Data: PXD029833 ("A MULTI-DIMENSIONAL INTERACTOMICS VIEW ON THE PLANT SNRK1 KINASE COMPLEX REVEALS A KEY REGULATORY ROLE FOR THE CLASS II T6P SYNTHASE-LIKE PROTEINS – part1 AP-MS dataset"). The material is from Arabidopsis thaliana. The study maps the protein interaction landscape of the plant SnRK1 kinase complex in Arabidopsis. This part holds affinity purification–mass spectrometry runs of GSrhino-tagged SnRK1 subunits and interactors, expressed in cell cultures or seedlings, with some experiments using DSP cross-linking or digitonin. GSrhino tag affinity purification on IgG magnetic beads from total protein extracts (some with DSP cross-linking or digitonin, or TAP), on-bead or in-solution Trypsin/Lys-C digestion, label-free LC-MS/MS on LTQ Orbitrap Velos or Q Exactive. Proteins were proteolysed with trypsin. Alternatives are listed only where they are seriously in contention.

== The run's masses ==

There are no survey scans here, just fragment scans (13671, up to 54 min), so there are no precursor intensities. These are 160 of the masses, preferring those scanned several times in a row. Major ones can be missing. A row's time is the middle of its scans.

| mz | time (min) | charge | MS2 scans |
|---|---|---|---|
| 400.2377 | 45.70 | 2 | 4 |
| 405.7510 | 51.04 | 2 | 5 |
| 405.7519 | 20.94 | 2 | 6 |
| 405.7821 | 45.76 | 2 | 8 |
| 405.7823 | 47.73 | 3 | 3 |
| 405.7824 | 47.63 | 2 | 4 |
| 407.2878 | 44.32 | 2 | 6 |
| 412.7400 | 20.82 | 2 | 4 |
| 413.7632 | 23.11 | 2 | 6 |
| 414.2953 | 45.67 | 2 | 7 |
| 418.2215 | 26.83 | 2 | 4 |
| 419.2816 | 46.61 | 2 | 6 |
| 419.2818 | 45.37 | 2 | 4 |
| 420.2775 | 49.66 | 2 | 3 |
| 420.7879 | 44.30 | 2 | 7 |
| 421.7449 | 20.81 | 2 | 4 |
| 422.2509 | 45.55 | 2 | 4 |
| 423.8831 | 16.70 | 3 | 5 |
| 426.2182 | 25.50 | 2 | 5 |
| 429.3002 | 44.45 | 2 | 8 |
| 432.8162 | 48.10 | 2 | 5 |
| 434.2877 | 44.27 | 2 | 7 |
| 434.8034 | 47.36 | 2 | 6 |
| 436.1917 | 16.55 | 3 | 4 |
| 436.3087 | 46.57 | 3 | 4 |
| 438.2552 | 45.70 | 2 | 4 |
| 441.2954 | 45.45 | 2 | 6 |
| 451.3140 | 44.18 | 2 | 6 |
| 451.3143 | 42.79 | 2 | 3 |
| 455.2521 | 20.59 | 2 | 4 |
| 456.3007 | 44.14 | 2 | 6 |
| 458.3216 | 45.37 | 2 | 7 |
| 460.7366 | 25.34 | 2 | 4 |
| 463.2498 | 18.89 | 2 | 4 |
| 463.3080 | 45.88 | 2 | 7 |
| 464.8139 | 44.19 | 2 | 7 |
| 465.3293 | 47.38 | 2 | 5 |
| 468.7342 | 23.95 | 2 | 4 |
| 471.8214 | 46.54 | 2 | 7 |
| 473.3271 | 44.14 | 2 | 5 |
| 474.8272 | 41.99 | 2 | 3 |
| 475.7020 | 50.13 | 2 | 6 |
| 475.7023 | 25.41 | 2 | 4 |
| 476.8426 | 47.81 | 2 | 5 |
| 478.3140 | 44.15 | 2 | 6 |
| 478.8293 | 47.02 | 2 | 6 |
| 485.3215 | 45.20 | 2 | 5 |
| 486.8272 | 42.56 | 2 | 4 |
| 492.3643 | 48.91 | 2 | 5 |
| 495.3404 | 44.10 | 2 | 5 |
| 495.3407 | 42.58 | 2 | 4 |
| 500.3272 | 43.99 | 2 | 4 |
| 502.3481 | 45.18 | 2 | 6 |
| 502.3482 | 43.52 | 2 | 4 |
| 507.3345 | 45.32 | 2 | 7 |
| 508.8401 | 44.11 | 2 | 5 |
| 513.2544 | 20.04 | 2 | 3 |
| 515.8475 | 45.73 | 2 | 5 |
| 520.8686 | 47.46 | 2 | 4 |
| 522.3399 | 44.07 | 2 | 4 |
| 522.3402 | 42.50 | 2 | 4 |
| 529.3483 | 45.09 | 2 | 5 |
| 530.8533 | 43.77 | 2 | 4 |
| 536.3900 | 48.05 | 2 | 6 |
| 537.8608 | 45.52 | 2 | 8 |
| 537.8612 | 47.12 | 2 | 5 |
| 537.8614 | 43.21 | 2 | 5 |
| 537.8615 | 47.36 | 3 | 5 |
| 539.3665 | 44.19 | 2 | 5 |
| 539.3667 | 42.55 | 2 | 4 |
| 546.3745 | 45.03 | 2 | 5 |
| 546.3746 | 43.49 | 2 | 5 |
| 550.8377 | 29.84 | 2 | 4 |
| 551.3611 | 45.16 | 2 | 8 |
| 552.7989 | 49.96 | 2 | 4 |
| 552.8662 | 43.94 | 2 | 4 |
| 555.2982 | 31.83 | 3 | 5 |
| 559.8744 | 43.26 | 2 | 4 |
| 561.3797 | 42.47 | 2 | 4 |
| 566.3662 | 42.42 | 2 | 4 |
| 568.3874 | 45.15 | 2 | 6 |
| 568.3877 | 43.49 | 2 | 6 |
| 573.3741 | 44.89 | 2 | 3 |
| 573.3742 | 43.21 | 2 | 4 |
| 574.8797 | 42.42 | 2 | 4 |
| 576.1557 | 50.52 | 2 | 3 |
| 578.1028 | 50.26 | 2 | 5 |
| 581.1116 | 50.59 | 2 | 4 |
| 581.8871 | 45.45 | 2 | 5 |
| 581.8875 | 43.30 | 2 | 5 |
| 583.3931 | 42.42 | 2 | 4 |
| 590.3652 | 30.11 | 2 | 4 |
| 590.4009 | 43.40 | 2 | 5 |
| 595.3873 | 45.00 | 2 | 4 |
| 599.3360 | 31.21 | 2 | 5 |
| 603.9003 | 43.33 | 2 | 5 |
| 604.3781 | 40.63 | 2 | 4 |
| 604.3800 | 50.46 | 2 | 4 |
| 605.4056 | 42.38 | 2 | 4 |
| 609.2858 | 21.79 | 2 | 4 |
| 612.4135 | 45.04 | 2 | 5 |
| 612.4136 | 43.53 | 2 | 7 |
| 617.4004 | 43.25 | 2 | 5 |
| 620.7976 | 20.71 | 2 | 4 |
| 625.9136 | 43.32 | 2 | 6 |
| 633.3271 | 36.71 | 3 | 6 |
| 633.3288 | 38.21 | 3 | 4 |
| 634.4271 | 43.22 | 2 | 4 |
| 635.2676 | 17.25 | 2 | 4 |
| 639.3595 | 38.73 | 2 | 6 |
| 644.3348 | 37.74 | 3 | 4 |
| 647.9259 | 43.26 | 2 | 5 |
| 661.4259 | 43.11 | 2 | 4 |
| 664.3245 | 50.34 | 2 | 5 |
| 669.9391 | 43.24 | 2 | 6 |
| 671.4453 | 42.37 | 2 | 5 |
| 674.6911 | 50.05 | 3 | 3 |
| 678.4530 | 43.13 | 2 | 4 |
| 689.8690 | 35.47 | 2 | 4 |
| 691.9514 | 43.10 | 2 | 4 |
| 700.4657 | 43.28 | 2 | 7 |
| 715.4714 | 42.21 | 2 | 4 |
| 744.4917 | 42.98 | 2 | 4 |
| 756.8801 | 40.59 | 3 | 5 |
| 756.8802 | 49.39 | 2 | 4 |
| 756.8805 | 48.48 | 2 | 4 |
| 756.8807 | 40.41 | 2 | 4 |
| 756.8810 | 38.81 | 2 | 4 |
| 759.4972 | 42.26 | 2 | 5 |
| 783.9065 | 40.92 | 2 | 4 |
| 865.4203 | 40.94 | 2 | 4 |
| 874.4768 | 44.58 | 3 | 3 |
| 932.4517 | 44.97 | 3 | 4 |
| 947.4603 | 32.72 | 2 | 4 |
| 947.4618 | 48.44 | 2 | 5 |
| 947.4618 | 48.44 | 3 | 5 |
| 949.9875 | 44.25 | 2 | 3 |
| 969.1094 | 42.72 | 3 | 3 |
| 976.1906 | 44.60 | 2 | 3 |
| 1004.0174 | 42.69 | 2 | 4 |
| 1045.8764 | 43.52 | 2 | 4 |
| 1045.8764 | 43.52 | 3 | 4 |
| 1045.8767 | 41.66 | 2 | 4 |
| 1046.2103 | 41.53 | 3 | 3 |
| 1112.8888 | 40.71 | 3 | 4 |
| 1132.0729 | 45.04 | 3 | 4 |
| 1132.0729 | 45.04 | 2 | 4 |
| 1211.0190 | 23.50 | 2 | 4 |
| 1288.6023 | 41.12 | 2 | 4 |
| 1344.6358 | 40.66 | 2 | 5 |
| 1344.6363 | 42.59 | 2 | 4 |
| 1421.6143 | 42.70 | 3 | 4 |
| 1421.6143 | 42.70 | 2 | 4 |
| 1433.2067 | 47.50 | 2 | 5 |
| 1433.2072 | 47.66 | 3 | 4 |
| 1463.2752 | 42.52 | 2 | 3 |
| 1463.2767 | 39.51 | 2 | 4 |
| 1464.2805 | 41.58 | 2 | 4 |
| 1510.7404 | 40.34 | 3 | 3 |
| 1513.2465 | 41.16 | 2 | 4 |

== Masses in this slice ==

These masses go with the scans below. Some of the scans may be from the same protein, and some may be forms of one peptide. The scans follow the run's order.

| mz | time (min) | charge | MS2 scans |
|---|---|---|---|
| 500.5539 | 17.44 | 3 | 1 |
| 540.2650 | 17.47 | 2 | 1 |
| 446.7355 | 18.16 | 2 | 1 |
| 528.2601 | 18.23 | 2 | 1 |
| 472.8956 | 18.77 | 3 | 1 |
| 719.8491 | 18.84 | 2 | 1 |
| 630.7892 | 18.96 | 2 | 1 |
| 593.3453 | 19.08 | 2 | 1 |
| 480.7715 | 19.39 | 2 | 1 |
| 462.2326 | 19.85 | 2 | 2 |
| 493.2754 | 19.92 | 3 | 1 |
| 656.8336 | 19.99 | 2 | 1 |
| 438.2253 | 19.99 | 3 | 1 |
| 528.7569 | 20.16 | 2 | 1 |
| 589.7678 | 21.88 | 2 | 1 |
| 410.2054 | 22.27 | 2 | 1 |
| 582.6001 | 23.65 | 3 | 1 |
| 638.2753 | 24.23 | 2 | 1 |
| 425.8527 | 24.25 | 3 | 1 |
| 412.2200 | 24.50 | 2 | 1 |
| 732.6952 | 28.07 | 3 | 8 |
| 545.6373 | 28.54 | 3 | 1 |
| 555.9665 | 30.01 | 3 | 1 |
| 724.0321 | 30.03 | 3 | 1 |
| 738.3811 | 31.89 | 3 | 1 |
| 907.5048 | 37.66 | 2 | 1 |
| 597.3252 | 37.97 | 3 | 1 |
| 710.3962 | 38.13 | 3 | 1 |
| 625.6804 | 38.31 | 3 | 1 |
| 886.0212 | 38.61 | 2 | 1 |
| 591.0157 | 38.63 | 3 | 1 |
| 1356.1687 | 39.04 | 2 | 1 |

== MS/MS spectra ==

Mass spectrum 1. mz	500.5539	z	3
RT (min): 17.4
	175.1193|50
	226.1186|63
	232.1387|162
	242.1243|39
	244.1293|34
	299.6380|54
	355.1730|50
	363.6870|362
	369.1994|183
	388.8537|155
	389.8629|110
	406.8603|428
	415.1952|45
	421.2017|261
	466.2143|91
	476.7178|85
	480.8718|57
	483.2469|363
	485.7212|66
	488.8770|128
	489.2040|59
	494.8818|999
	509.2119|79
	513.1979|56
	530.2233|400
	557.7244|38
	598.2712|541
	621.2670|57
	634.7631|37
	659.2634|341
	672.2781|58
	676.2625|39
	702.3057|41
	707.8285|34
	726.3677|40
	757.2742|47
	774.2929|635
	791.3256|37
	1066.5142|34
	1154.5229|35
Suggested sequence: REEDEDKDNHGR
Conf.: confident, 99%
Labelled peaks: 175.1193 [y1], 232.1387 [y2], 369.1994 [y3], 483.2469 [y4], 242.1243 [y4 2+], 598.2712 [y5], 299.6380 [y5 2+], 726.3677 [y6], 363.6870 [y6 2+], 421.2017 [y7 2+], 485.7212 [y8 2+], 672.2781 [y11 2+], 415.1952 [b3], 530.2233 [b4], 659.2634 [b5], 774.2929 [b6], 509.2119 [b8 2+], 634.7631 [b10 2+], 466.2143 [y4-NH3], 355.1730 [y6-NH3 2+], 476.7178 [y8-H2O 2+], 513.1979 [b4-NH3], 757.2742 [b6-NH3], 557.7244 [b9-NH3 2+], 494.8818 [precursor-NH3 3+], 244.1293 [internal-DK]

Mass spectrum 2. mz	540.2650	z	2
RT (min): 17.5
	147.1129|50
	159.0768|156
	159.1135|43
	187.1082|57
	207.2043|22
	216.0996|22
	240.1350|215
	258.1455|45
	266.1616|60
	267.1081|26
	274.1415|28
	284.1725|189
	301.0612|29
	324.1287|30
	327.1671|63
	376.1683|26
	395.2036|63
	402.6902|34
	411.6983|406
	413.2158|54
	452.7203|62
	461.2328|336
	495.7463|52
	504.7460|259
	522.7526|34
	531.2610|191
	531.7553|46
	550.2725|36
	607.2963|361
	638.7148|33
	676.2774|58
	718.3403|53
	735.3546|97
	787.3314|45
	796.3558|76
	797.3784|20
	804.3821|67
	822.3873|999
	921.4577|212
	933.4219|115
Suggested sequence: ASVSQGHEHK
Conf.: confident, 99%
Labelled peaks: 147.1129 [y1], 284.1725 [y2], 413.2158 [y3], 550.2725 [y4], 607.2963 [y5], 735.3546 [y6], 822.3873 [y7], 411.6983 [y7 2+], 921.4577 [y8], 461.2328 [y8 2+], 504.7460 [y9 2+], 159.0768 [b2], 258.1455 [b3], 796.3558 [b8], 933.4219 [b9], 266.1616 [y2-H2O], 395.2036 [y3-H2O], 804.3821 [y7-H2O], 402.6902 [y7-H2O 2+], 452.7203 [y8-NH3 2+], 495.7463 [y9-H2O 2+], 240.1350 [b3-H2O], 327.1671 [b4-H2O], 531.2610 [precursor-H2O 2+], 531.7553 [precursor-NH3 2+], 159.1135 [internal-SV-CO], 187.1082 [internal-SV], 216.0996 [internal-SQ], 267.1081 [internal-HE], 274.1415 [internal-SVS], 324.1287 [internal-GHE]

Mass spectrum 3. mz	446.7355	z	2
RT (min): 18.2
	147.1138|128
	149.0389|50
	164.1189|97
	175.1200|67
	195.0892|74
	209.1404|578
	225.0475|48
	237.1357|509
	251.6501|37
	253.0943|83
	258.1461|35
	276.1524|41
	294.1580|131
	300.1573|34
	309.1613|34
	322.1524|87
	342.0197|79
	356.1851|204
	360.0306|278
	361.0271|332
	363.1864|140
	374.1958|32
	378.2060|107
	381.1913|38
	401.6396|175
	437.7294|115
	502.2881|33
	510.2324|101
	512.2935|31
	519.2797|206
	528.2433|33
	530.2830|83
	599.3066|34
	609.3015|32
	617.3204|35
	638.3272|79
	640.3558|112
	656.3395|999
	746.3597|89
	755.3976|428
Suggested sequence: HVHGVSEK
Conf.: confident, 99%
Labelled peaks: 147.1138 [y1], 276.1524 [y2], 363.1864 [y3], 519.2797 [y5], 656.3395 [y6], 755.3976 [y7], 378.2060 [y7 2+], 237.1357 [b2], 374.1958 [b3], 530.2830 [b5], 617.3204 [b6], 309.1613 [b6 2+], 746.3597 [b7], 258.1461 [y2-H2O], 638.3272 [y6-H2O], 356.1851 [b3-H2O], 599.3066 [b6-H2O], 300.1573 [b6-H2O 2+], 209.1404 [a2], 502.2881 [a5], 437.7294 [precursor-H2O 2+], 195.0892 [internal-HG], 294.1580 [internal-VHG], 381.1913 [internal-HGVS]

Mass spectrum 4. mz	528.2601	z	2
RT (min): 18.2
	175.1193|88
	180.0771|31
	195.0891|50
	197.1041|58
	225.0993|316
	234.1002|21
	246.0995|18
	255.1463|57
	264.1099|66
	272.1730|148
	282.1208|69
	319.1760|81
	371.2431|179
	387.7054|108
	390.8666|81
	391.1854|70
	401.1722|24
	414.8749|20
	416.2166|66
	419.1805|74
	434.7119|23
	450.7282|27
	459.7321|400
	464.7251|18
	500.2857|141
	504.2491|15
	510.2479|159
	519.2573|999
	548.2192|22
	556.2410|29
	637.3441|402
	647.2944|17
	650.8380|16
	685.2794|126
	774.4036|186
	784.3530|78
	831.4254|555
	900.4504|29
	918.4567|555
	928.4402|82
Suggested sequence: HSGHHEVPR
Conf.: confident, 99%
Labelled peaks: 175.1193 [y1], 272.1730 [y2], 371.2431 [y3], 500.2857 [y4], 637.3441 [y5], 319.1760 [y5 2+], 774.4036 [y6], 387.7054 [y6 2+], 831.4254 [y7], 416.2166 [y7 2+], 918.4567 [y8], 459.7321 [y8 2+], 225.0993 [b2], 282.1208 [b3], 419.1805 [b4], 556.2410 [b5], 685.2794 [b6], 784.3530 [b7], 255.1463 [y2-NH3], 900.4504 [y8-H2O], 450.7282 [y8-H2O 2+], 264.1099 [b3-H2O], 401.1722 [b4-H2O], 197.1041 [a2], 391.1854 [a4], 519.2573 [precursor-H2O 2+], 195.0891 [internal-GH]

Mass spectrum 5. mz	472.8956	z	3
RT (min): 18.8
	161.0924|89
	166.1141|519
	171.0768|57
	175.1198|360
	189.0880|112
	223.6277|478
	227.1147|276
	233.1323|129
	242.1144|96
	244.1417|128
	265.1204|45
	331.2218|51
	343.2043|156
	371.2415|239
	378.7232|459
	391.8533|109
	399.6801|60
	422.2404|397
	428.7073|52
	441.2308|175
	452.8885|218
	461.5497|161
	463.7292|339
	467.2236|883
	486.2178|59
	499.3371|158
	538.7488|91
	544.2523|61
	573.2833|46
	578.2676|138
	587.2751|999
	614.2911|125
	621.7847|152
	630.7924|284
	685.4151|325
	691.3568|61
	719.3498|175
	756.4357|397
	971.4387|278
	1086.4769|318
Suggested sequence: SRPYSQHDDRR
Conf.: confident, 99%
Labelled peaks: 175.1198 [y1], 331.2218 [y2], 166.1141 [y2 2+], 223.6277 [y3 2+], 538.7488 [y8 2+], 587.2751 [y9 2+], 391.8533 [y9 3+], 244.1417 [b2], 719.3498 [b6], 428.7073 [b7 2+], 971.4387 [b8], 486.2178 [b8 2+], 621.7847 [b10 2+], 544.2523 [y4-NH3], 578.2676 [y9-H2O 2+], 227.1147 [b2-NH3], 573.2833 [b5-H2O], 691.3568 [a6], 467.2236 [precursor-NH3 3+]

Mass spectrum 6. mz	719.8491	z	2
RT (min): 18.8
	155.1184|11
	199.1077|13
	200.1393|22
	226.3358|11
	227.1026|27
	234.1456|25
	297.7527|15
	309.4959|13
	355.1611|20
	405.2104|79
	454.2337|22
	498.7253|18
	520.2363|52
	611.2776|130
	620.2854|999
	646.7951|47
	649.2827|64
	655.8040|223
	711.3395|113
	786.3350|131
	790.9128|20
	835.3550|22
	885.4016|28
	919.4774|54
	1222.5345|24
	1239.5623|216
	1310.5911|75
Suggested sequence: KAPEQVHEN(deam)GNSK
Conf.: confident, 99%
Labelled peaks: 234.1456 [y2], 405.2104 [y4], 520.2363 [y5], 649.2827 [y6], 786.3350 [y7], 885.4016 [y8], 1239.5623 [y11], 620.2854 [y11 2+], 1310.5911 [y12], 655.8040 [y12 2+], 200.1393 [b2], 646.7951 [b12 2+], 498.7253 [y9-NH3 2+], 1222.5345 [y11-NH3], 611.2776 [y11-H2O 2+], 711.3395 [precursor-NH3 2+], 199.1077 [internal-PE-CO], 227.1026 [internal-PE], 355.1611 [internal-PEQ], 454.2337 [internal-PEQV]

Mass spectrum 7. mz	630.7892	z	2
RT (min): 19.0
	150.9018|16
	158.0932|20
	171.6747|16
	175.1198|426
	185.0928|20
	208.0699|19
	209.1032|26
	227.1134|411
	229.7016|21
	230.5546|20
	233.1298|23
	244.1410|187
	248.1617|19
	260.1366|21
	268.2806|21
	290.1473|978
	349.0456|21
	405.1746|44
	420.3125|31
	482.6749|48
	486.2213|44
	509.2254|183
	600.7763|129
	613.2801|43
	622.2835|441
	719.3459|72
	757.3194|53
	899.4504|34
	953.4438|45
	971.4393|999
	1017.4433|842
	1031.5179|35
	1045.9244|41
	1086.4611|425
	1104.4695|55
Relative to scan 5, this peptide measures about 156.10 Da lighter. Shared peaks include scan 5's b2, b6, b8, b8 2+ and y1. Moved by the same mass, divided by the ion's charge: scan 5's y9 2+ to 509.2254 (y8 2+ here).
Suggested sequence: SRPYSQHDDR
Conf.: confident, 99%
Labelled peaks: 175.1198 [y1], 290.1473 [y2], 405.1746 [y3], 757.3194 [y6], 1017.4433 [y8], 509.2254 [y8 2+], 244.1410 [b2], 719.3459 [b6], 971.4393 [b8], 486.2213 [b8 2+], 1086.4611 [b9], 158.0932 [y1-NH3], 227.1134 [b2-NH3], 622.2835 [precursor-NH3 2+], 613.2801 [internal-PYSQH]

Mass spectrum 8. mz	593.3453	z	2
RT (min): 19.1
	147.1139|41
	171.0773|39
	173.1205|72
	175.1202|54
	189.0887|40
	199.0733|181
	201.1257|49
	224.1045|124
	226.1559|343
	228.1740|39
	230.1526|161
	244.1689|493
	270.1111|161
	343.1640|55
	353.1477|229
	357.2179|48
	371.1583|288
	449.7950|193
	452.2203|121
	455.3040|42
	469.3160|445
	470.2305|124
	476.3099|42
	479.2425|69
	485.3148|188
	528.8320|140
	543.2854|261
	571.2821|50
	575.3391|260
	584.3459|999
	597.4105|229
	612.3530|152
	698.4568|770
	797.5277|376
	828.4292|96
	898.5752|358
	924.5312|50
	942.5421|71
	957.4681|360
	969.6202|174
Suggested sequence: ESATVTKPKPK
Conf.: confident, 99%
Labelled peaks: 147.1139 [y1], 244.1689 [y2], 469.3160 [y4], 597.4105 [y5], 698.4568 [y6], 797.5277 [y7], 898.5752 [y8], 449.7950 [y8 2+], 969.6202 [y9], 485.3148 [y9 2+], 528.8320 [y10 2+], 942.5421 [b9], 226.1559 [y2-H2O], 476.3099 [y9-H2O 2+], 199.0733 [b2-H2O], 270.1111 [b3-H2O], 371.1583 [b4-H2O], 470.2305 [b5-H2O], 571.2821 [b6-H2O], 924.5312 [b9-H2O], 189.0887 [a2], 584.3459 [precursor-H2O 2+], 201.1257 [internal-TV], 230.1526 [internal-TK], 455.3040 [internal-TKPK]

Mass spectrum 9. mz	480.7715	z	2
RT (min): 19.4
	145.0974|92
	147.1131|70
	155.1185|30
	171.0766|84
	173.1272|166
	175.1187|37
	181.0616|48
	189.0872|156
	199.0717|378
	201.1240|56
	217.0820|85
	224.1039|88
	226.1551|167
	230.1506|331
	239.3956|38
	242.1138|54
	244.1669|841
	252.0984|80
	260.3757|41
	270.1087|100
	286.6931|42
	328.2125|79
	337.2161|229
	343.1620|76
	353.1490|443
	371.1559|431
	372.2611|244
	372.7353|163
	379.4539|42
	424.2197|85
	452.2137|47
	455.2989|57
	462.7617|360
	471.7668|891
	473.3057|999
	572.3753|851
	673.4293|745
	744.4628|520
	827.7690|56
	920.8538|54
Against scan 8, this peptide measures about 225.15 Da lighter. Shared peaks include scan 8's y1 and y2. Moved by the same mass, divided by the ion's charge: that scan's y5 to 372.2611 (y3 here), y6 to 473.3057 (y4 here), y7 to 572.3753 (y5 here), y8 to 673.4293 (y6 here), y8 2+ to 337.2161 (y6 2+ here).
Suggested sequence: ESATVTKPK
Conf.: confident, 99%
Labelled peaks: 147.1131 [y1], 244.1669 [y2], 372.2611 [y3], 473.3057 [y4], 572.3753 [y5], 286.6931 [y5 2+], 673.4293 [y6], 337.2161 [y6 2+], 744.4628 [y7], 372.7353 [y7 2+], 217.0820 [b2], 226.1551 [y2-H2O], 455.2989 [y4-H2O], 328.2125 [y6-H2O 2+], 199.0717 [b2-H2O], 270.1087 [b3-H2O], 371.1559 [b4-H2O], 189.0872 [a2], 471.7668 [precursor-H2O 2+], 173.1272 [internal-TV-CO], 201.1240 [internal-TV], 230.1506 [internal-TK]

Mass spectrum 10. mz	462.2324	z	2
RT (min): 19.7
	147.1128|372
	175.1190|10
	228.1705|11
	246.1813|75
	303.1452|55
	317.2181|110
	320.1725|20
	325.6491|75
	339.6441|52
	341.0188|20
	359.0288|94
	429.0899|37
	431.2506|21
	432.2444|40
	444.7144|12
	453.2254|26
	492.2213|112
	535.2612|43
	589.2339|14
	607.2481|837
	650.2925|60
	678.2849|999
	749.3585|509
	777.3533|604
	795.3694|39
Suggested sequence: YRGDDAVK
Conf.: confident, 99%
Labelled peaks: 147.1128 [y1], 246.1813 [y2], 317.2181 [y3], 432.2444 [y4], 320.1725 [b2], 492.2213 [b4], 607.2481 [b5], 678.2849 [b6], 339.6441 [b6 2+], 777.3533 [b7], 228.1705 [y2-H2O], 303.1452 [b2-NH3], 589.2339 [b5-H2O], 650.2925 [a6], 749.3585 [a7], 453.2254 [precursor-H2O 2+]

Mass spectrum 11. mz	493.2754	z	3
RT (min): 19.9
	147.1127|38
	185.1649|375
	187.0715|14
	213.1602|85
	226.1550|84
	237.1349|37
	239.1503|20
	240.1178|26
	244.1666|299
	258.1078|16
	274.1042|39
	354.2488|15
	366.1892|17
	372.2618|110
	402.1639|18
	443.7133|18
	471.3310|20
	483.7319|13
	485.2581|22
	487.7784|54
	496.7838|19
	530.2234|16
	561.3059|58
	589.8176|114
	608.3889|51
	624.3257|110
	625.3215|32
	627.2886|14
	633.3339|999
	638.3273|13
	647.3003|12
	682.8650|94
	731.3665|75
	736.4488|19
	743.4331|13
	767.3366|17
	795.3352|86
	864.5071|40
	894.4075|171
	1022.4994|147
Suggested sequence: LVSGEQQQHVKPK
Conf.: confident, 99%
Labelled peaks: 147.1127 [y1], 244.1666 [y2], 372.2618 [y3], 471.3310 [y4], 608.3889 [y5], 736.4488 [y6], 864.5071 [y7], 496.7838 [y8 2+], 561.3059 [y9 2+], 589.8176 [y10 2+], 633.3339 [y11 2+], 682.8650 [y12 2+], 213.1602 [b2], 226.1550 [y2-H2O], 354.2488 [y3-H2O], 624.3257 [y11-H2O 2+], 185.1649 [a2], 187.0715 [internal-GE], 237.1349 [internal-HV], 258.1078 [internal-EQ], 274.1042 [internal-SGE], 402.1639 [internal-SGEQ]

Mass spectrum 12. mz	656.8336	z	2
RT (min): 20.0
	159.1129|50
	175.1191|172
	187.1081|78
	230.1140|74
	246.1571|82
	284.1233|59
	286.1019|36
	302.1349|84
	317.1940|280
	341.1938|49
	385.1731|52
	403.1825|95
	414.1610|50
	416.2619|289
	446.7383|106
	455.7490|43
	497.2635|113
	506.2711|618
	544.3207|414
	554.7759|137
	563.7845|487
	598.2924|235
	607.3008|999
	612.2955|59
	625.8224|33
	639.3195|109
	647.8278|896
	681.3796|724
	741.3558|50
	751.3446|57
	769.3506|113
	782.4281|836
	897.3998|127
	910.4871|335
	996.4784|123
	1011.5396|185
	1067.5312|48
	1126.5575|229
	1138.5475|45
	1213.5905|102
Suggested sequence: VSDTQTHQVAAR
Conf.: confident, 99%
Labelled peaks: 175.1191 [y1], 246.1571 [y2], 317.1940 [y3], 416.2619 [y4], 544.3207 [y5], 681.3796 [y6], 341.1938 [y6 2+], 782.4281 [y7], 910.4871 [y8], 455.7490 [y8 2+], 1011.5396 [y9], 506.2711 [y9 2+], 1126.5575 [y10], 563.7845 [y10 2+], 1213.5905 [y11], 607.3008 [y11 2+], 187.1081 [b2], 302.1349 [b3], 403.1825 [b4], 769.3506 [b7], 897.3998 [b8], 996.4784 [b9], 1138.5475 [b11], 446.7383 [y8-H2O 2+], 497.2635 [y9-H2O 2+], 554.7759 [y10-H2O 2+], 598.2924 [y11-H2O 2+], 284.1233 [b3-H2O], 751.3446 [b7-H2O], 159.1129 [a2], 741.3558 [a7], 647.8278 [precursor-H2O 2+], 230.1140 [internal-TQ]

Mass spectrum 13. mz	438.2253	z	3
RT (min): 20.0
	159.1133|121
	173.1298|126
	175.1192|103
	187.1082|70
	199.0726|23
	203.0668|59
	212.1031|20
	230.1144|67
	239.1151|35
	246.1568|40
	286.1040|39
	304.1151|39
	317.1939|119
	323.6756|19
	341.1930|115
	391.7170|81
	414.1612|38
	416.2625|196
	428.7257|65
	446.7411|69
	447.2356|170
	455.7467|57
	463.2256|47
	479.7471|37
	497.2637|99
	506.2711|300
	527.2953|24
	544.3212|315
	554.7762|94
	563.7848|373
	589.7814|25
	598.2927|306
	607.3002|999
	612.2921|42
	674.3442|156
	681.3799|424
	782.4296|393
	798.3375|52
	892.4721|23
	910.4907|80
The same neutral mass as scan 12, in a different charge state and at about the same time. The peaks in common include scan 12's y6, y6 2+, y7, y8, y8 2+, y9 2+, y10 2+ and y11 2+.
Suggested sequence: VSDTQTHQVAAR
Conf.: confident, 99%
Labelled peaks: 175.1192 [y1], 246.1568 [y2], 317.1939 [y3], 416.2625 [y4], 544.3212 [y5], 681.3799 [y6], 341.1930 [y6 2+], 782.4296 [y7], 391.7170 [y7 2+], 910.4907 [y8], 455.7467 [y8 2+], 506.2711 [y9 2+], 563.7848 [y10 2+], 607.3002 [y11 2+], 187.1082 [b2], 527.2953 [y5-NH3], 892.4721 [y8-H2O], 446.7411 [y8-H2O 2+], 447.2356 [y8-NH3 2+], 497.2637 [y9-H2O 2+], 554.7762 [y10-H2O 2+], 598.2927 [y11-H2O 2+], 159.1133 [a2], 203.0668 [internal-SD], 212.1031 [internal-TQ-H2O], 230.1144 [internal-TQ], 239.1151 [internal-TH], 286.1040 [internal-SDT-H2O], 304.1151 [internal-SDT]

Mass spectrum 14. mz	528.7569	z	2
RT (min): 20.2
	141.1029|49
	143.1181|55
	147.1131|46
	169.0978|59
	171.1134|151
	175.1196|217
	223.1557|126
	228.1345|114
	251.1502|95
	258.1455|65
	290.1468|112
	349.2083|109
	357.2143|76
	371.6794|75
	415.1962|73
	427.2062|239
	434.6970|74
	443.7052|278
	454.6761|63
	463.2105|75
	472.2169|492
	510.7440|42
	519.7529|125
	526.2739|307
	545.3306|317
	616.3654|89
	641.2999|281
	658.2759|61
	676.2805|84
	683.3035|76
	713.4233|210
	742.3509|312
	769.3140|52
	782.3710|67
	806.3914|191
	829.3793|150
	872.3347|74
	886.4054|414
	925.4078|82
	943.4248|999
Suggested sequence: LGGSTDVHDR
Conf.: confident, 99%
Labelled peaks: 175.1196 [y1], 290.1468 [y2], 427.2062 [y3], 526.2739 [y4], 641.2999 [y5], 742.3509 [y6], 371.6794 [y6 2+], 829.3793 [y7], 415.1962 [y7 2+], 886.4054 [y8], 443.7052 [y8 2+], 943.4248 [y9], 472.2169 [y9 2+], 171.1134 [b2], 228.1345 [b3], 434.6970 [y8-H2O 2+], 925.4078 [y9-H2O], 463.2105 [y9-H2O 2+], 143.1181 [a2], 519.7529 [precursor-H2O 2+]

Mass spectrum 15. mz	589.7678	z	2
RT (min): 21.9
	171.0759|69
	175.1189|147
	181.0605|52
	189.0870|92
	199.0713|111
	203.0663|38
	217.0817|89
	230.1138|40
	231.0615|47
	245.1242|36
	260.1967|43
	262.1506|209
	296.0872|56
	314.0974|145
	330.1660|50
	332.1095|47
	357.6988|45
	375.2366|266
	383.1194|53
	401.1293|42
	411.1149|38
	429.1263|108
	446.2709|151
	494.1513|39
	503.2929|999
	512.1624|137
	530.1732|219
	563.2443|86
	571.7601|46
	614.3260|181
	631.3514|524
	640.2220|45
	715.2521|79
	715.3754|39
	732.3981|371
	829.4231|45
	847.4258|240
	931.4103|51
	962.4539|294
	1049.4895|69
Suggested sequence: ESDDTQGALSR
Conf.: confident, 99%
Labelled peaks: 175.1189 [y1], 262.1506 [y2], 375.2366 [y3], 446.2709 [y4], 503.2929 [y5], 631.3514 [y6], 732.3981 [y7], 847.4258 [y8], 962.4539 [y9], 1049.4895 [y10], 217.0817 [b2], 332.1095 [b3], 245.1242 [y2-NH3], 614.3260 [y6-NH3], 715.3754 [y7-NH3], 357.6988 [y7-H2O 2+], 829.4231 [y8-H2O], 199.0713 [b2-H2O], 314.0974 [b3-H2O], 429.1263 [b4-H2O], 530.1732 [b5-H2O], 715.2521 [b7-H2O], 189.0870 [a2], 203.0663 [internal-SD], 230.1138 [internal-TQ], 231.0615 [internal-DD]

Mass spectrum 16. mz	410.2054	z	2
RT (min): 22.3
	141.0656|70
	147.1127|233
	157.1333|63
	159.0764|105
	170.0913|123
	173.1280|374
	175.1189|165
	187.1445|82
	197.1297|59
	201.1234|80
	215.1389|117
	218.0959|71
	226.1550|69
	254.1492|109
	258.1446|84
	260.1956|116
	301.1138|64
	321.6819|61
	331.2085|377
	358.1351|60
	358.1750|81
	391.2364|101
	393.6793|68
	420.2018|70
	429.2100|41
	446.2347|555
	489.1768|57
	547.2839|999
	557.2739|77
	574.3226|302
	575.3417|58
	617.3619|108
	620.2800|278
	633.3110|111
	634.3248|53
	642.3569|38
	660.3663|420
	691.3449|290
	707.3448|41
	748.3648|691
Suggested sequence: AGGNEMLK
Conf.: probable, 95%
Labelled peaks: 147.1127 [y1], 260.1956 [y2], 391.2364 [y3], 634.3248 [y5], 691.3449 [y6], 748.3648 [y7], 301.1138 [internal-GNE], 358.1351 [internal-GGNE]

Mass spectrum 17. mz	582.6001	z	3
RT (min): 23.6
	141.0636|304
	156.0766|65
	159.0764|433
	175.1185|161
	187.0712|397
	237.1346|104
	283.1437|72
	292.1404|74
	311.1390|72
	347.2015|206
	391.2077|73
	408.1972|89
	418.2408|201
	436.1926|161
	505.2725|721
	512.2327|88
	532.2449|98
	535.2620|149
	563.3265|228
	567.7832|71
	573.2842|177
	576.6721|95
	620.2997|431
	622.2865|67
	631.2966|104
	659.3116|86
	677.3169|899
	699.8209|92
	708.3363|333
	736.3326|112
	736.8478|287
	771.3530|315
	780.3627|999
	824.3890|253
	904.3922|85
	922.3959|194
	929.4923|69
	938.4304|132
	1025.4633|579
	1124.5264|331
Suggested sequence: GESGPGHVSNFGDSATAR
Conf.: confident, 99%
Labelled peaks: 175.1185 [y1], 347.2015 [y3], 418.2408 [y4], 505.2725 [y5], 620.2997 [y6], 677.3169 [y7], 824.3890 [y8], 938.4304 [y9], 1025.4633 [y10], 1124.5264 [y11], 631.2966 [y12 2+], 708.3363 [y14 2+], 736.8478 [y15 2+], 780.3627 [y16 2+], 187.0712 [b2], 922.3959 [b10], 659.3116 [y7-H2O], 699.8209 [y14-NH3 2+], 771.3530 [y16-H2O 2+], 904.3922 [b10-H2O], 159.0764 [a2], 237.1346 [internal-HV], 292.1404 [internal-PGH], 391.2077 [internal-PGHV]

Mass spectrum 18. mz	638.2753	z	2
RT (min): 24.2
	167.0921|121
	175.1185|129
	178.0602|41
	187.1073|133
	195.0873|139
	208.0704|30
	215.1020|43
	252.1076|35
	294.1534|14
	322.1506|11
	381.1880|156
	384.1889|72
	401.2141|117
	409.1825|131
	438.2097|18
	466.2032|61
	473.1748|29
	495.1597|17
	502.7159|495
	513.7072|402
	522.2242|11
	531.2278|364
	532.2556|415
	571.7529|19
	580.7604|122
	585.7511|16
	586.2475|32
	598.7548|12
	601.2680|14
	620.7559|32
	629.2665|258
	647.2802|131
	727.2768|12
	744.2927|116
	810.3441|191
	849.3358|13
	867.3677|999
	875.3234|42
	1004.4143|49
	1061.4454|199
Suggested sequence: DVGHGYDMPER
Conf.: confident, 99%
Labelled peaks: 175.1185 [y1], 401.2141 [y3], 532.2556 [y4], 647.2802 [y5], 810.3441 [y6], 867.3677 [y7], 502.7159 [y8 2+], 1061.4454 [y9], 531.2278 [y9 2+], 580.7604 [y10 2+], 215.1020 [b2], 409.1825 [b4], 466.2032 [b5], 629.2665 [b6], 744.2927 [b7], 384.1889 [y3-NH3], 522.2242 [y9-H2O 2+], 571.7529 [y10-H2O 2+], 187.1073 [a2], 381.1880 [a4], 438.2097 [a5], 601.2680 [a6], 167.0921 [internal-GH-CO], 195.0873 [internal-GH], 252.1076 [internal-GHG], 294.1534 [internal-VGH], 473.1748 [internal-HGYD]

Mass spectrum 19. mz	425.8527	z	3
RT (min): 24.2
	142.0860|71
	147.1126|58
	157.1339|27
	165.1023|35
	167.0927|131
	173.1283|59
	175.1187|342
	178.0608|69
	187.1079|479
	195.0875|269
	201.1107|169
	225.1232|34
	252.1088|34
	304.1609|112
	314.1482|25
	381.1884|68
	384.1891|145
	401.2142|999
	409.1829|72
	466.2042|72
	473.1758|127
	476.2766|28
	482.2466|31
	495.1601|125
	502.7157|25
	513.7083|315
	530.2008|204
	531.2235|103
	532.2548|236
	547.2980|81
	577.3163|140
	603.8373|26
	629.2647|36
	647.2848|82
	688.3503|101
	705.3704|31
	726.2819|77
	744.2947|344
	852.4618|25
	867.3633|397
Same neutral mass as scan 18, in a different charge state and at about the same time. Shared peaks include that scan's b7, y1, y3, y4, y5, y7, y8 2+ and y9 2+.
Suggested sequence: DVGHGYDMPER
Conf.: confident, 99%
Labelled peaks: 175.1187 [y1], 304.1609 [y2], 401.2142 [y3], 201.1107 [y3 2+], 532.2548 [y4], 647.2848 [y5], 867.3633 [y7], 502.7157 [y8 2+], 531.2235 [y9 2+], 409.1829 [b4], 466.2042 [b5], 629.2647 [b6], 744.2947 [b7], 384.1891 [y3-NH3], 726.2819 [b7-H2O], 187.1079 [a2], 381.1884 [a4], 167.0927 [internal-GH-CO], 195.0875 [internal-GH], 252.1088 [internal-GHG], 473.1758 [internal-HGYD]

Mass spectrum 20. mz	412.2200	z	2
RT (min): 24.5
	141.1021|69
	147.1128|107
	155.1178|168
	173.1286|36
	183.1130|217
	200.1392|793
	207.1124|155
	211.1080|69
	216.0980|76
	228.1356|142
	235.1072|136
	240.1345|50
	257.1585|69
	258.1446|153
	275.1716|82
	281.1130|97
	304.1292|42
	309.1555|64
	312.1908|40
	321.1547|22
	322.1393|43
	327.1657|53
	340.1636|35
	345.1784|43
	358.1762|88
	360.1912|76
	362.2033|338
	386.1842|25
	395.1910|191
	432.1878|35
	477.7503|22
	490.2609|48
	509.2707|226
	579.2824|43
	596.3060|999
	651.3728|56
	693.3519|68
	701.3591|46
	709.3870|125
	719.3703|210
Suggested sequence: NLSFSQK
Conf.: confident, 99%
Labelled peaks: 147.1128 [y1], 275.1716 [y2], 362.2033 [y3], 509.2707 [y4], 596.3060 [y5], 709.3870 [y6], 228.1356 [b2], 257.1585 [y2-H2O], 258.1446 [y2-NH3], 345.1784 [y3-NH3], 579.2824 [y5-NH3], 211.1080 [b2-NH3], 200.1392 [a2], 207.1124 [internal-SF-CO], 216.0980 [internal-SQ], 235.1072 [internal-SF], 304.1292 [internal-SFS-H2O], 322.1393 [internal-SFS]

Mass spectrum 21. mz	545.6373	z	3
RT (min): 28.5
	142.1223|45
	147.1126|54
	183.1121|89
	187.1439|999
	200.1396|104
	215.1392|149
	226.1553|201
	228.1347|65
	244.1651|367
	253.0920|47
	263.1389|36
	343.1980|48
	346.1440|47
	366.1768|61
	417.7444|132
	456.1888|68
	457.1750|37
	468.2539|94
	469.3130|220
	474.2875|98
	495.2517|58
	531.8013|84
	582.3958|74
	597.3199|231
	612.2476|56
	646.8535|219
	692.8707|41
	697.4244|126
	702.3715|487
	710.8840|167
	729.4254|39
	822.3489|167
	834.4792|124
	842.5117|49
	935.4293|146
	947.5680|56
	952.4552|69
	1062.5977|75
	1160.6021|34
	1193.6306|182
Suggested sequence: TIQVMDIHDIPKPK
Conf.: confident, 99%
Labelled peaks: 147.1126 [y1], 244.1651 [y2], 469.3130 [y4], 582.3958 [y5], 697.4244 [y6], 834.4792 [y7], 417.7444 [y7 2+], 947.5680 [y8], 474.2875 [y8 2+], 1062.5977 [y9], 531.8013 [y9 2+], 1193.6306 [y10], 597.3199 [y10 2+], 646.8535 [y11 2+], 710.8840 [y12 2+], 215.1392 [b2], 343.1980 [b3], 226.1553 [y2-H2O], 702.3715 [y12-NH3 2+], 187.1439 [a2], 200.1396 [internal-QV-CO], 228.1347 [internal-QV], 253.0920 [internal-HD], 346.1440 [internal-VMD], 366.1768 [internal-DIH]

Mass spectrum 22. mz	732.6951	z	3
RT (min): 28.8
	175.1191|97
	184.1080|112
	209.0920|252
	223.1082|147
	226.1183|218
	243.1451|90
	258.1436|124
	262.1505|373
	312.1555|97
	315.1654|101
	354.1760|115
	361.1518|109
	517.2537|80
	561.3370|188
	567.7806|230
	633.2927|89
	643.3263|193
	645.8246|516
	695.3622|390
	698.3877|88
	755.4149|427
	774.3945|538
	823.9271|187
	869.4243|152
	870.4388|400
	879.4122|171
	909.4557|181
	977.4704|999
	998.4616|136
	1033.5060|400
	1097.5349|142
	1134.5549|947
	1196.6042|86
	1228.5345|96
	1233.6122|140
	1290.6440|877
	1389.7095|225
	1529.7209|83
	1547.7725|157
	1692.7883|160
Suggested sequence: NKPVDLSDMVVEHVQQN(deam)SR
Conf.: confident, 98%
Labelled peaks: 175.1191 [y1], 262.1505 [y2], 633.2927 [y5], 998.4616 [y8], 1097.5349 [y9], 1196.6042 [y10], 1529.7209 [y13], 879.4122 [y15 2+], 977.4704 [y17 2+], 243.1451 [b2], 226.1183 [b2-NH3], 312.1555 [internal-PVD]

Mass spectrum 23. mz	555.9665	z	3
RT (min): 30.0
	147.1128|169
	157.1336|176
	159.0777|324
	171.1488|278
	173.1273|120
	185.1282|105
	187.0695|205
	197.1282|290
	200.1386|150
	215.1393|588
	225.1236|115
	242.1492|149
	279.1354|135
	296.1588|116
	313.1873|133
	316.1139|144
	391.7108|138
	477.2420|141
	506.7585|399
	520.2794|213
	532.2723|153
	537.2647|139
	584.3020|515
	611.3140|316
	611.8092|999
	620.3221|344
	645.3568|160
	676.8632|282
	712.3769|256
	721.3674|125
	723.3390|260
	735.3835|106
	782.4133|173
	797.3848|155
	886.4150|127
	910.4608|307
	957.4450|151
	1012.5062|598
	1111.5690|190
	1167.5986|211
Suggested sequence: ELALQVTEHLENAAK
Conf.: confident, 99%
Labelled peaks: 147.1128 [y1], 532.2723 [y5], 645.3568 [y6], 782.4133 [y7], 391.7108 [y7 2+], 1012.5062 [y9], 506.7585 [y9 2+], 1111.5690 [y10], 620.3221 [y11 2+], 676.8632 [y12 2+], 712.3769 [y13 2+], 200.1386 [y2-H2O], 611.3140 [y11-H2O 2+], 611.8092 [y11-NH3 2+], 225.1236 [b2-H2O], 296.1588 [b3-H2O], 215.1393 [a2], 157.1336 [internal-LA-CO], 185.1282 [internal-LA], 242.1492 [internal-LQ], 313.1873 [internal-ALQ]

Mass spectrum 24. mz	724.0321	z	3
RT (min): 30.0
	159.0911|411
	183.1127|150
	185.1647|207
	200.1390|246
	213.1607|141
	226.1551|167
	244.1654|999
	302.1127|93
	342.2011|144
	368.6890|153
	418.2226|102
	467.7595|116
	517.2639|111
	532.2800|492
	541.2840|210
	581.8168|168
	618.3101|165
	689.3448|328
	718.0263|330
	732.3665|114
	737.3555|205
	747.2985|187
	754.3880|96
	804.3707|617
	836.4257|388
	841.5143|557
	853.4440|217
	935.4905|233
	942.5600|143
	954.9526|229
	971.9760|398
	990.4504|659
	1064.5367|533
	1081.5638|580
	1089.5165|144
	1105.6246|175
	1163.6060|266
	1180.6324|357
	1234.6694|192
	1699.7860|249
Suggested sequence: QVSARPDVVEVWDATSADPK
Conf.: confident, 99%
Labelled peaks: 244.1654 [y2], 517.2639 [y5], 618.3101 [y6], 689.3448 [y7], 804.3707 [y8], 990.4504 [y9], 1089.5165 [y10], 971.9760 [y18 2+], 754.3880 [b7], 853.4440 [b8], 1081.5638 [b10], 541.2840 [b10 2+], 1180.6324 [b11], 226.1551 [y2-H2O], 737.3555 [b7-NH3], 368.6890 [b7-H2O 2+], 836.4257 [b8-NH3], 418.2226 [b8-H2O 2+], 935.4905 [b9-NH3], 467.7595 [b9-H2O 2+], 1064.5367 [b10-NH3], 532.2800 [b10-H2O 2+], 1163.6060 [b11-NH3], 581.8168 [b11-H2O 2+], 732.3665 [b13-H2O 2+], 954.9526 [b18-H2O 2+], 200.1390 [a2], 718.0263 [precursor-H2O 3+], 302.1127 [internal-WD], 159.0911 [imm(W)]

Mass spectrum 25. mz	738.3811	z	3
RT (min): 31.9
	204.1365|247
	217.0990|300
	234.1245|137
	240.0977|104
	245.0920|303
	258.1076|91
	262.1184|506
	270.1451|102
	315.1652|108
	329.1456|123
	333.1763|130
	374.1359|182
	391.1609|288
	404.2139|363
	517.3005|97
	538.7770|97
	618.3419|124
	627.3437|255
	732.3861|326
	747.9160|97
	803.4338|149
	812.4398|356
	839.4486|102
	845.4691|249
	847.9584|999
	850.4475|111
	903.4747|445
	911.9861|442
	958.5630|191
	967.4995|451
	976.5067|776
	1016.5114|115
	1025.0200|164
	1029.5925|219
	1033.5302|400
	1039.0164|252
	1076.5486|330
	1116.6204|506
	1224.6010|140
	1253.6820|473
Suggested sequence: FNEQAEQIHSAIINTIAEGK
Conf.: confident, 99%
Labelled peaks: 204.1365 [y2], 333.1763 [y3], 404.2139 [y4], 517.3005 [y5], 618.3419 [y6], 732.3861 [y7], 845.4691 [y8], 958.5630 [y9], 1029.5925 [y10], 1116.6204 [y11], 1253.6820 [y12], 627.3437 [y12 2+], 747.9160 [y14 2+], 812.4398 [y15 2+], 847.9584 [y16 2+], 911.9861 [y17 2+], 976.5067 [y18 2+], 1033.5302 [y19 2+], 262.1184 [b2], 391.1609 [b3], 315.1652 [y3-H2O], 803.4338 [y15-H2O 2+], 839.4486 [y16-NH3 2+], 903.4747 [y17-NH3 2+], 967.4995 [y18-H2O 2+], 245.0920 [b2-NH3], 374.1359 [b3-NH3], 234.1245 [a2], 240.0977 [internal-EQ-H2O], 258.1076 [internal-EQ], 329.1456 [internal-EQA]

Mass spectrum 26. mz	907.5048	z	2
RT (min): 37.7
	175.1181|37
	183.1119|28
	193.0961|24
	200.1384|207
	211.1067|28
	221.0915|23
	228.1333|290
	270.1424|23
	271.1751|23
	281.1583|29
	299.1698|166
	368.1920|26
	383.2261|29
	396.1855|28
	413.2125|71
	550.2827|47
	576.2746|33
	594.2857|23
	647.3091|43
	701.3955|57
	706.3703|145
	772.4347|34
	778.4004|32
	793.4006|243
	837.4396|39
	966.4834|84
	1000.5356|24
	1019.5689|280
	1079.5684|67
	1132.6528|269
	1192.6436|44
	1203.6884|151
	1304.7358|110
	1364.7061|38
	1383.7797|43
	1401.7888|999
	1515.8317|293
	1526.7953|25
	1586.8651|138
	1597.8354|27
Suggested sequence: NLANPTALLLSGVMMLR
Conf.: confident, 99%
Labelled peaks: 175.1181 [y1], 550.2827 [y4], 706.3703 [y6], 793.4006 [y7], 1019.5689 [y9], 1132.6528 [y10], 1203.6884 [y11], 1304.7358 [y12], 1401.7888 [y13], 701.3955 [y13 2+], 1515.8317 [y14], 1586.8651 [y15], 228.1333 [b2], 299.1698 [b3], 413.2125 [b4], 1526.7953 [b15], 1383.7797 [y13-H2O], 211.1067 [b2-NH3], 281.1583 [b3-H2O], 396.1855 [b4-NH3], 594.2857 [b6-NH3], 778.4004 [b8-NH3], 200.1384 [a2], 271.1751 [a3], 270.1424 [internal-PTA], 383.2261 [internal-PTAL]

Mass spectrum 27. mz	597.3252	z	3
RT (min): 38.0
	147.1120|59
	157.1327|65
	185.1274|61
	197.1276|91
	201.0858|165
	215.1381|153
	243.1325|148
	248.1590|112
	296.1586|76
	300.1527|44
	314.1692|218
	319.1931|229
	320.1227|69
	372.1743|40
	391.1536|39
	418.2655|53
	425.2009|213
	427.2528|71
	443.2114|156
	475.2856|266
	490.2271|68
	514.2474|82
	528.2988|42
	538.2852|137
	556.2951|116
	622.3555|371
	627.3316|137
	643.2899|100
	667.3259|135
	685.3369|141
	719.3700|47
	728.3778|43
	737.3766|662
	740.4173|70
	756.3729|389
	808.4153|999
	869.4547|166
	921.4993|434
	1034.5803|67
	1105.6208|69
Suggested sequence: ELAELEALLADFGVATK
Conf.: confident, 99%
Labelled peaks: 147.1120 [y1], 248.1590 [y2], 319.1931 [y3], 418.2655 [y4], 475.2856 [y5], 622.3555 [y6], 737.3766 [y7], 808.4153 [y8], 921.4993 [y9], 1034.5803 [y10], 1105.6208 [y11], 243.1325 [b2], 314.1692 [b3], 443.2114 [b4], 556.2951 [b5], 685.3369 [b6], 756.3729 [b7], 869.4547 [b8], 719.3700 [y7-H2O], 296.1586 [b3-H2O], 425.2009 [b4-H2O], 538.2852 [b5-H2O], 667.3259 [b6-H2O], 215.1381 [a2], 528.2988 [a5], 728.3778 [a7], 157.1327 [internal-LA-CO], 185.1274 [internal-LA], 201.0858 [internal-AE], 300.1527 [internal-LAD], 320.1227 [internal-DFG], 372.1743 [internal-ELE], 427.2528 [internal-LAEL]

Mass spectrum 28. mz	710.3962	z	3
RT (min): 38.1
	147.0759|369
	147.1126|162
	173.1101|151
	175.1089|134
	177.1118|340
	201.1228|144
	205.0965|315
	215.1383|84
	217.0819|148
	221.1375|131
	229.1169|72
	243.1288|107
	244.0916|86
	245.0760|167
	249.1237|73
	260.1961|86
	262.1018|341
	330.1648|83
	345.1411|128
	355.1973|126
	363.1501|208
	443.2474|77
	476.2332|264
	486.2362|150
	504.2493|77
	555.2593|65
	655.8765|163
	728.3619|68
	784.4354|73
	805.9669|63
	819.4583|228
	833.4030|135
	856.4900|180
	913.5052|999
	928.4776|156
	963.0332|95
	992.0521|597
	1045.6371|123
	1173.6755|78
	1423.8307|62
Suggested sequence: FGVDTSVLHQLLDSIMIIK
Conf.: confident, 99%
Labelled peaks: 147.1126 [y1], 260.1961 [y2], 819.4583 [y7], 1045.6371 [y9], 1173.6755 [y10], 655.8765 [y11 2+], 1423.8307 [y12], 913.5052 [y16 2+], 963.0332 [y17 2+], 205.0965 [b2], 201.1228 [internal-SI], 217.0819 [internal-DT], 229.1169 [internal-LD]

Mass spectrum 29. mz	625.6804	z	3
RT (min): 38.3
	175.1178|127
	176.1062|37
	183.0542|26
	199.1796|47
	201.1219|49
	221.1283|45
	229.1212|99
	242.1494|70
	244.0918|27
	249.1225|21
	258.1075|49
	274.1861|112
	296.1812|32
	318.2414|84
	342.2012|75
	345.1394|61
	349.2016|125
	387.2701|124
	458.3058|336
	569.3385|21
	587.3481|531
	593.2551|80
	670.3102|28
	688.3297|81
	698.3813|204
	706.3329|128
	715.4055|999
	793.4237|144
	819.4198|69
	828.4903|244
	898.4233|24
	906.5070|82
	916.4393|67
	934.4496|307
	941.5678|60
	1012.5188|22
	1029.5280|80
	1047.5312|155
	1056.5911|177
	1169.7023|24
Suggested sequence: FTTDQLLDLLQEAIVR
Conf.: confident, 99%
Labelled peaks: 175.1178 [y1], 274.1861 [y2], 387.2701 [y3], 458.3058 [y4], 587.3481 [y5], 715.4055 [y6], 828.4903 [y7], 941.5678 [y8], 1056.5911 [y9], 249.1225 [b2], 593.2551 [b5], 706.3329 [b6], 819.4198 [b7], 934.4496 [b8], 1047.5312 [b9], 569.3385 [y5-H2O], 698.3813 [y6-NH3], 349.2016 [y6-H2O 2+], 688.3297 [b6-H2O], 916.4393 [b8-H2O], 1029.5280 [b9-H2O], 221.1283 [a2], 242.1494 [internal-QL], 244.0918 [internal-DQ], 258.1075 [internal-QE], 342.2012 [internal-LLD], 345.1394 [internal-TDQ]

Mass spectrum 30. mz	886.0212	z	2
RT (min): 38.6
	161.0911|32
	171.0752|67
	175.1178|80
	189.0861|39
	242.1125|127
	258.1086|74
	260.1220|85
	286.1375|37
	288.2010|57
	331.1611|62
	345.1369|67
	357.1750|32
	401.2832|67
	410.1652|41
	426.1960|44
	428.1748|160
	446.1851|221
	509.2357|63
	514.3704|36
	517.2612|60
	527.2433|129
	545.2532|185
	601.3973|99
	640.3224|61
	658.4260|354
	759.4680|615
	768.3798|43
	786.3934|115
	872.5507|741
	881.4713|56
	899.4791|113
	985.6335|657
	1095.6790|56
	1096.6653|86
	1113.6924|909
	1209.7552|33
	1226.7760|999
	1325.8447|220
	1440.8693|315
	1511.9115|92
Suggested sequence: TSAADVLQLLTGSLLLR
Conf.: confident, 99%
Labelled peaks: 175.1178 [y1], 288.2010 [y2], 401.2832 [y3], 514.3704 [y4], 601.3973 [y5], 658.4260 [y6], 759.4680 [y7], 872.5507 [y8], 985.6335 [y9], 1113.6924 [y10], 1226.7760 [y11], 1325.8447 [y12], 1440.8693 [y13], 1511.9115 [y14], 189.0861 [b2], 260.1220 [b3], 331.1611 [b4], 446.1851 [b5], 545.2532 [b6], 786.3934 [b8], 899.4791 [b9], 1095.6790 [y10-H2O], 1096.6653 [y10-NH3], 1209.7552 [y11-NH3], 171.0752 [b2-H2O], 242.1125 [b3-H2O], 428.1748 [b5-H2O], 527.2433 [b6-H2O], 640.3224 [b7-H2O], 768.3798 [b8-H2O], 881.4713 [b9-H2O], 161.0911 [a2], 517.2612 [a6], 258.1086 [internal-AAD], 286.1375 [internal-ADV], 345.1369 [internal-SAAD], 357.1750 [internal-AADV]

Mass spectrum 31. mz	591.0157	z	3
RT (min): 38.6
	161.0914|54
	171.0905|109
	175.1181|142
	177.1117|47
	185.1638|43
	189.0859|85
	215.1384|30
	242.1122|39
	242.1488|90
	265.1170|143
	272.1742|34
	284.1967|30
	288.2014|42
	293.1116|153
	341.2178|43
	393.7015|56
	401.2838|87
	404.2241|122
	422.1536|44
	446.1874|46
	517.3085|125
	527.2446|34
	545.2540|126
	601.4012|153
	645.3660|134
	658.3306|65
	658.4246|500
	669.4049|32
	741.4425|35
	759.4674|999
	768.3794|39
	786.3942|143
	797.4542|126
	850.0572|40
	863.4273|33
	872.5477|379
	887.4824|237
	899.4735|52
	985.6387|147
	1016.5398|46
Same neutral mass as scan 30, at another charge and at about the same time. The peaks in common include that scan's y1, y2, y3, y5, y6, y7, y8 and y9.
Suggested sequence: TSAADVLQLLTGSLLLR
Conf.: confident, 99%
Labelled peaks: 175.1181 [y1], 288.2014 [y2], 401.2838 [y3], 601.4012 [y5], 658.4246 [y6], 759.4674 [y7], 872.5477 [y8], 985.6387 [y9], 189.0859 [b2], 446.1874 [b5], 545.2540 [b6], 658.3306 [b7], 786.3942 [b8], 899.4735 [b9], 242.1122 [b3-H2O], 527.2446 [b6-H2O], 768.3794 [b8-H2O], 161.0914 [a2], 215.1384 [internal-LT], 242.1488 [internal-LQ], 341.2178 [internal-VLQ]

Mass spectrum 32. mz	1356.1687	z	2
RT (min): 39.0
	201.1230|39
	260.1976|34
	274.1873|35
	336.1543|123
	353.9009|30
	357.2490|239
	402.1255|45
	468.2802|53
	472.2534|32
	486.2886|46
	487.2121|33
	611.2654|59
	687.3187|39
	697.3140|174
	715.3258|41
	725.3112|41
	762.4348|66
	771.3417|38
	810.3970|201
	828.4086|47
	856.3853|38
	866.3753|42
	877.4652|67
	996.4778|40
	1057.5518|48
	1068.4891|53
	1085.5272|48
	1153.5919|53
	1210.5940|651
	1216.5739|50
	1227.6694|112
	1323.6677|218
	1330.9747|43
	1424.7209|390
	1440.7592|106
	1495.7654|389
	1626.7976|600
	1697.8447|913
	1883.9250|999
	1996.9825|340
Suggested sequence: TVNGDDLLWAMATLGFEDYLEPLK
Conf.: confident, 99%
Labelled peaks: 260.1976 [y2], 357.2490 [y3], 486.2886 [y4], 762.4348 [y6], 877.4652 [y7], 1153.5919 [y9], 1210.5940 [y10], 1323.6677 [y11], 1424.7209 [y12], 1495.7654 [y13], 1626.7976 [y14], 1697.8447 [y15], 1883.9250 [y16], 1996.9825 [y17], 201.1230 [b2], 487.2121 [b5], 715.3258 [b7], 828.4086 [b8], 1085.5272 [b10], 1216.5739 [b11], 468.2802 [y4-H2O], 697.3140 [b7-H2O], 810.3970 [b8-H2O], 996.4778 [b9-H2O], 1068.4891 [b10-NH3], 402.1255 [internal-NGDD]

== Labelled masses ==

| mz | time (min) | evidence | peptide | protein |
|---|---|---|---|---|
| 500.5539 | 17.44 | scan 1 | REEDEDKDNHGR | Ubiquitin carboxyl-terminal hydrolase 26 (A0A7G2ESJ4) |
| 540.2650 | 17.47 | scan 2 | ASVSQGHEHK | TAP46 |
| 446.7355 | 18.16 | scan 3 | HVHGVSEK | phosphoribosylaminoimidazole carboxylase (O80937) |
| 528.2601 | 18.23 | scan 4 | HSGHHEVPR | Cyclin-like protein (A0A5S9XDR7) |
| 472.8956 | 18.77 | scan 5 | SRPYSQHDDRR | Cyclin-like protein (A0A5S9XDR7) |
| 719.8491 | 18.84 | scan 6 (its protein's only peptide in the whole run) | KAPEQVHEN(deam)GNSK | At1g36730 (rests on one peptide) |
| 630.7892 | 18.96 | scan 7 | SRPYSQHDDR | Cyclin-like protein (A0A5S9XDR7) |
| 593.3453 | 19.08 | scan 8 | ESATVTKPKPK | ELF5 |
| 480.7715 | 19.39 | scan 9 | ESATVTKPK | ELF5 |
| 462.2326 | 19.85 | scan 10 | YRGDDAVK | Ubiquitin carboxyl-terminal hydrolase 26 (A0A7G2ESJ4) |
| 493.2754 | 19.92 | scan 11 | LVSGEQQQHVKPK | APUM24 |
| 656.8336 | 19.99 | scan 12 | VSDTQTHQVAAR | Ubiquitin carboxyl-terminal hydrolase 26 (A0A7G2ESJ4) |
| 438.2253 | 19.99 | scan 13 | VSDTQTHQVAAR | Ubiquitin carboxyl-terminal hydrolase 26 (A0A7G2ESJ4) |
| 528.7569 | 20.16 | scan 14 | LGGSTDVHDR | BIG |
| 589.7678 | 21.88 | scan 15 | ESDDTQGALSR | Cyclin-like protein (A0A5S9XDR7) |
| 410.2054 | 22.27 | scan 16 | AGGNEMLK | RH13 |
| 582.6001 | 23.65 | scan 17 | GESGPGHVSNFGDSATAR | At3g12130 |
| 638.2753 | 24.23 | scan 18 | DVGHGYDMPER | hypothetical protein (A0A654GBI9) |
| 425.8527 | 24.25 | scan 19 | DVGHGYDMPER | hypothetical protein (A0A654GBI9) |
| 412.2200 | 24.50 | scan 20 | NLSFSQK | Uncharacterized protein (A0A654FLZ1) |
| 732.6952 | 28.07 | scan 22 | NKPVDLSDMVVEHVQQN(deam)SR | Proline-rich spliceosome-associated (PSP) family protein (A0A1P8B4Y6) |
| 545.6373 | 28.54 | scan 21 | TIQVMDIHDIPKPK | MED26C |
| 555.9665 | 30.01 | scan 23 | ELALQVTEHLENAAK | RH13 |
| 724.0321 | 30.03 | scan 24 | QVSARPDVVEVWDATSADPK | Proline-rich spliceosome-associated (PSP) family protein (A0A1P8B4Y6) |
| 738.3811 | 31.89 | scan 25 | FNEQAEQIHSAIINTIAEGK | IDH5 |
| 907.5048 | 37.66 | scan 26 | NLANPTALLLSGVMMLR | IDH5 (or a close relative) |
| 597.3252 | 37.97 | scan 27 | ELAELEALLADFGVATK | F4D11.190 |
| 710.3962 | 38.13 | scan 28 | FGVDTSVLHQLLDSIMIIK | BIG |
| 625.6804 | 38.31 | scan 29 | FTTDQLLDLLQEAIVR | UBA2C |
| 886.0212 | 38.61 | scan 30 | TSAADVLQLLTGSLLLR | APUM24 |
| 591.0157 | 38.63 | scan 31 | TSAADVLQLLTGSLLLR | APUM24 |
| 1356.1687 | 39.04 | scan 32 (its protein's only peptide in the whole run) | TVNGDDLLWAMATLGFEDYLEPLK | NFYB1 (rests on one peptide) |

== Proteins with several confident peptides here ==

- Scans 1, 10, 12 and 13: 3 peptides of Ubiquitin carboxyl-terminal hydrolase 26 (AT9943_LOCUS13164, A0A7G2ESJ4). These scans cover residues 114-125, 462-473 and 476-483 of its 1658 residues.
- Scans 4, 5, 7 and 15: 4 peptides of Cyclin-like protein (C24_LOCUS13223, A0A5S9XDR7). These scans cover residues 82-101 and 152-162 of its 293 residues.
- Scans 8 and 9: 2 peptides of Protein EARLY FLOWERING 5 (ELF5, Q9LV14). These scans cover residues 455-465 of its 520 residues.
- Scans 11, 30 and 31: 2 peptides of Pumilio homolog 24 (APUM24, Q9LRZ3). These scans cover residues 33-45 and 296-312 of its 641 residues.
- Scans 14 and 28: 2 peptides of Auxin transport protein BIG (BIG, Q9SRU2). These scans cover residues 1179-1197 and 2845-2854 of its 5098 residues.
- Scans 16 and 23: 2 peptides of DEAD-box ATP-dependent RNA helicase 13 (RH13, Q93Y39). These scans cover residues 290-304 and 776-783 of its 826 residues.
- Scans 22 and 24: 2 peptides of Proline-rich spliceosome-associated (PSP) family protein (At4g21660, A0A1P8B4Y6). These scans cover residues 170-189 and 643-661 of its 678 residues.
- Scans 25 and 26: 2 peptides of Isocitrate dehydrogenase [NAD] catalytic subunit 5, mitochondrial (IDH5, Q945K7). These scans cover residues 312-328 and 332-351 of its 374 residues. 1 of the peptides could also come from a close relative.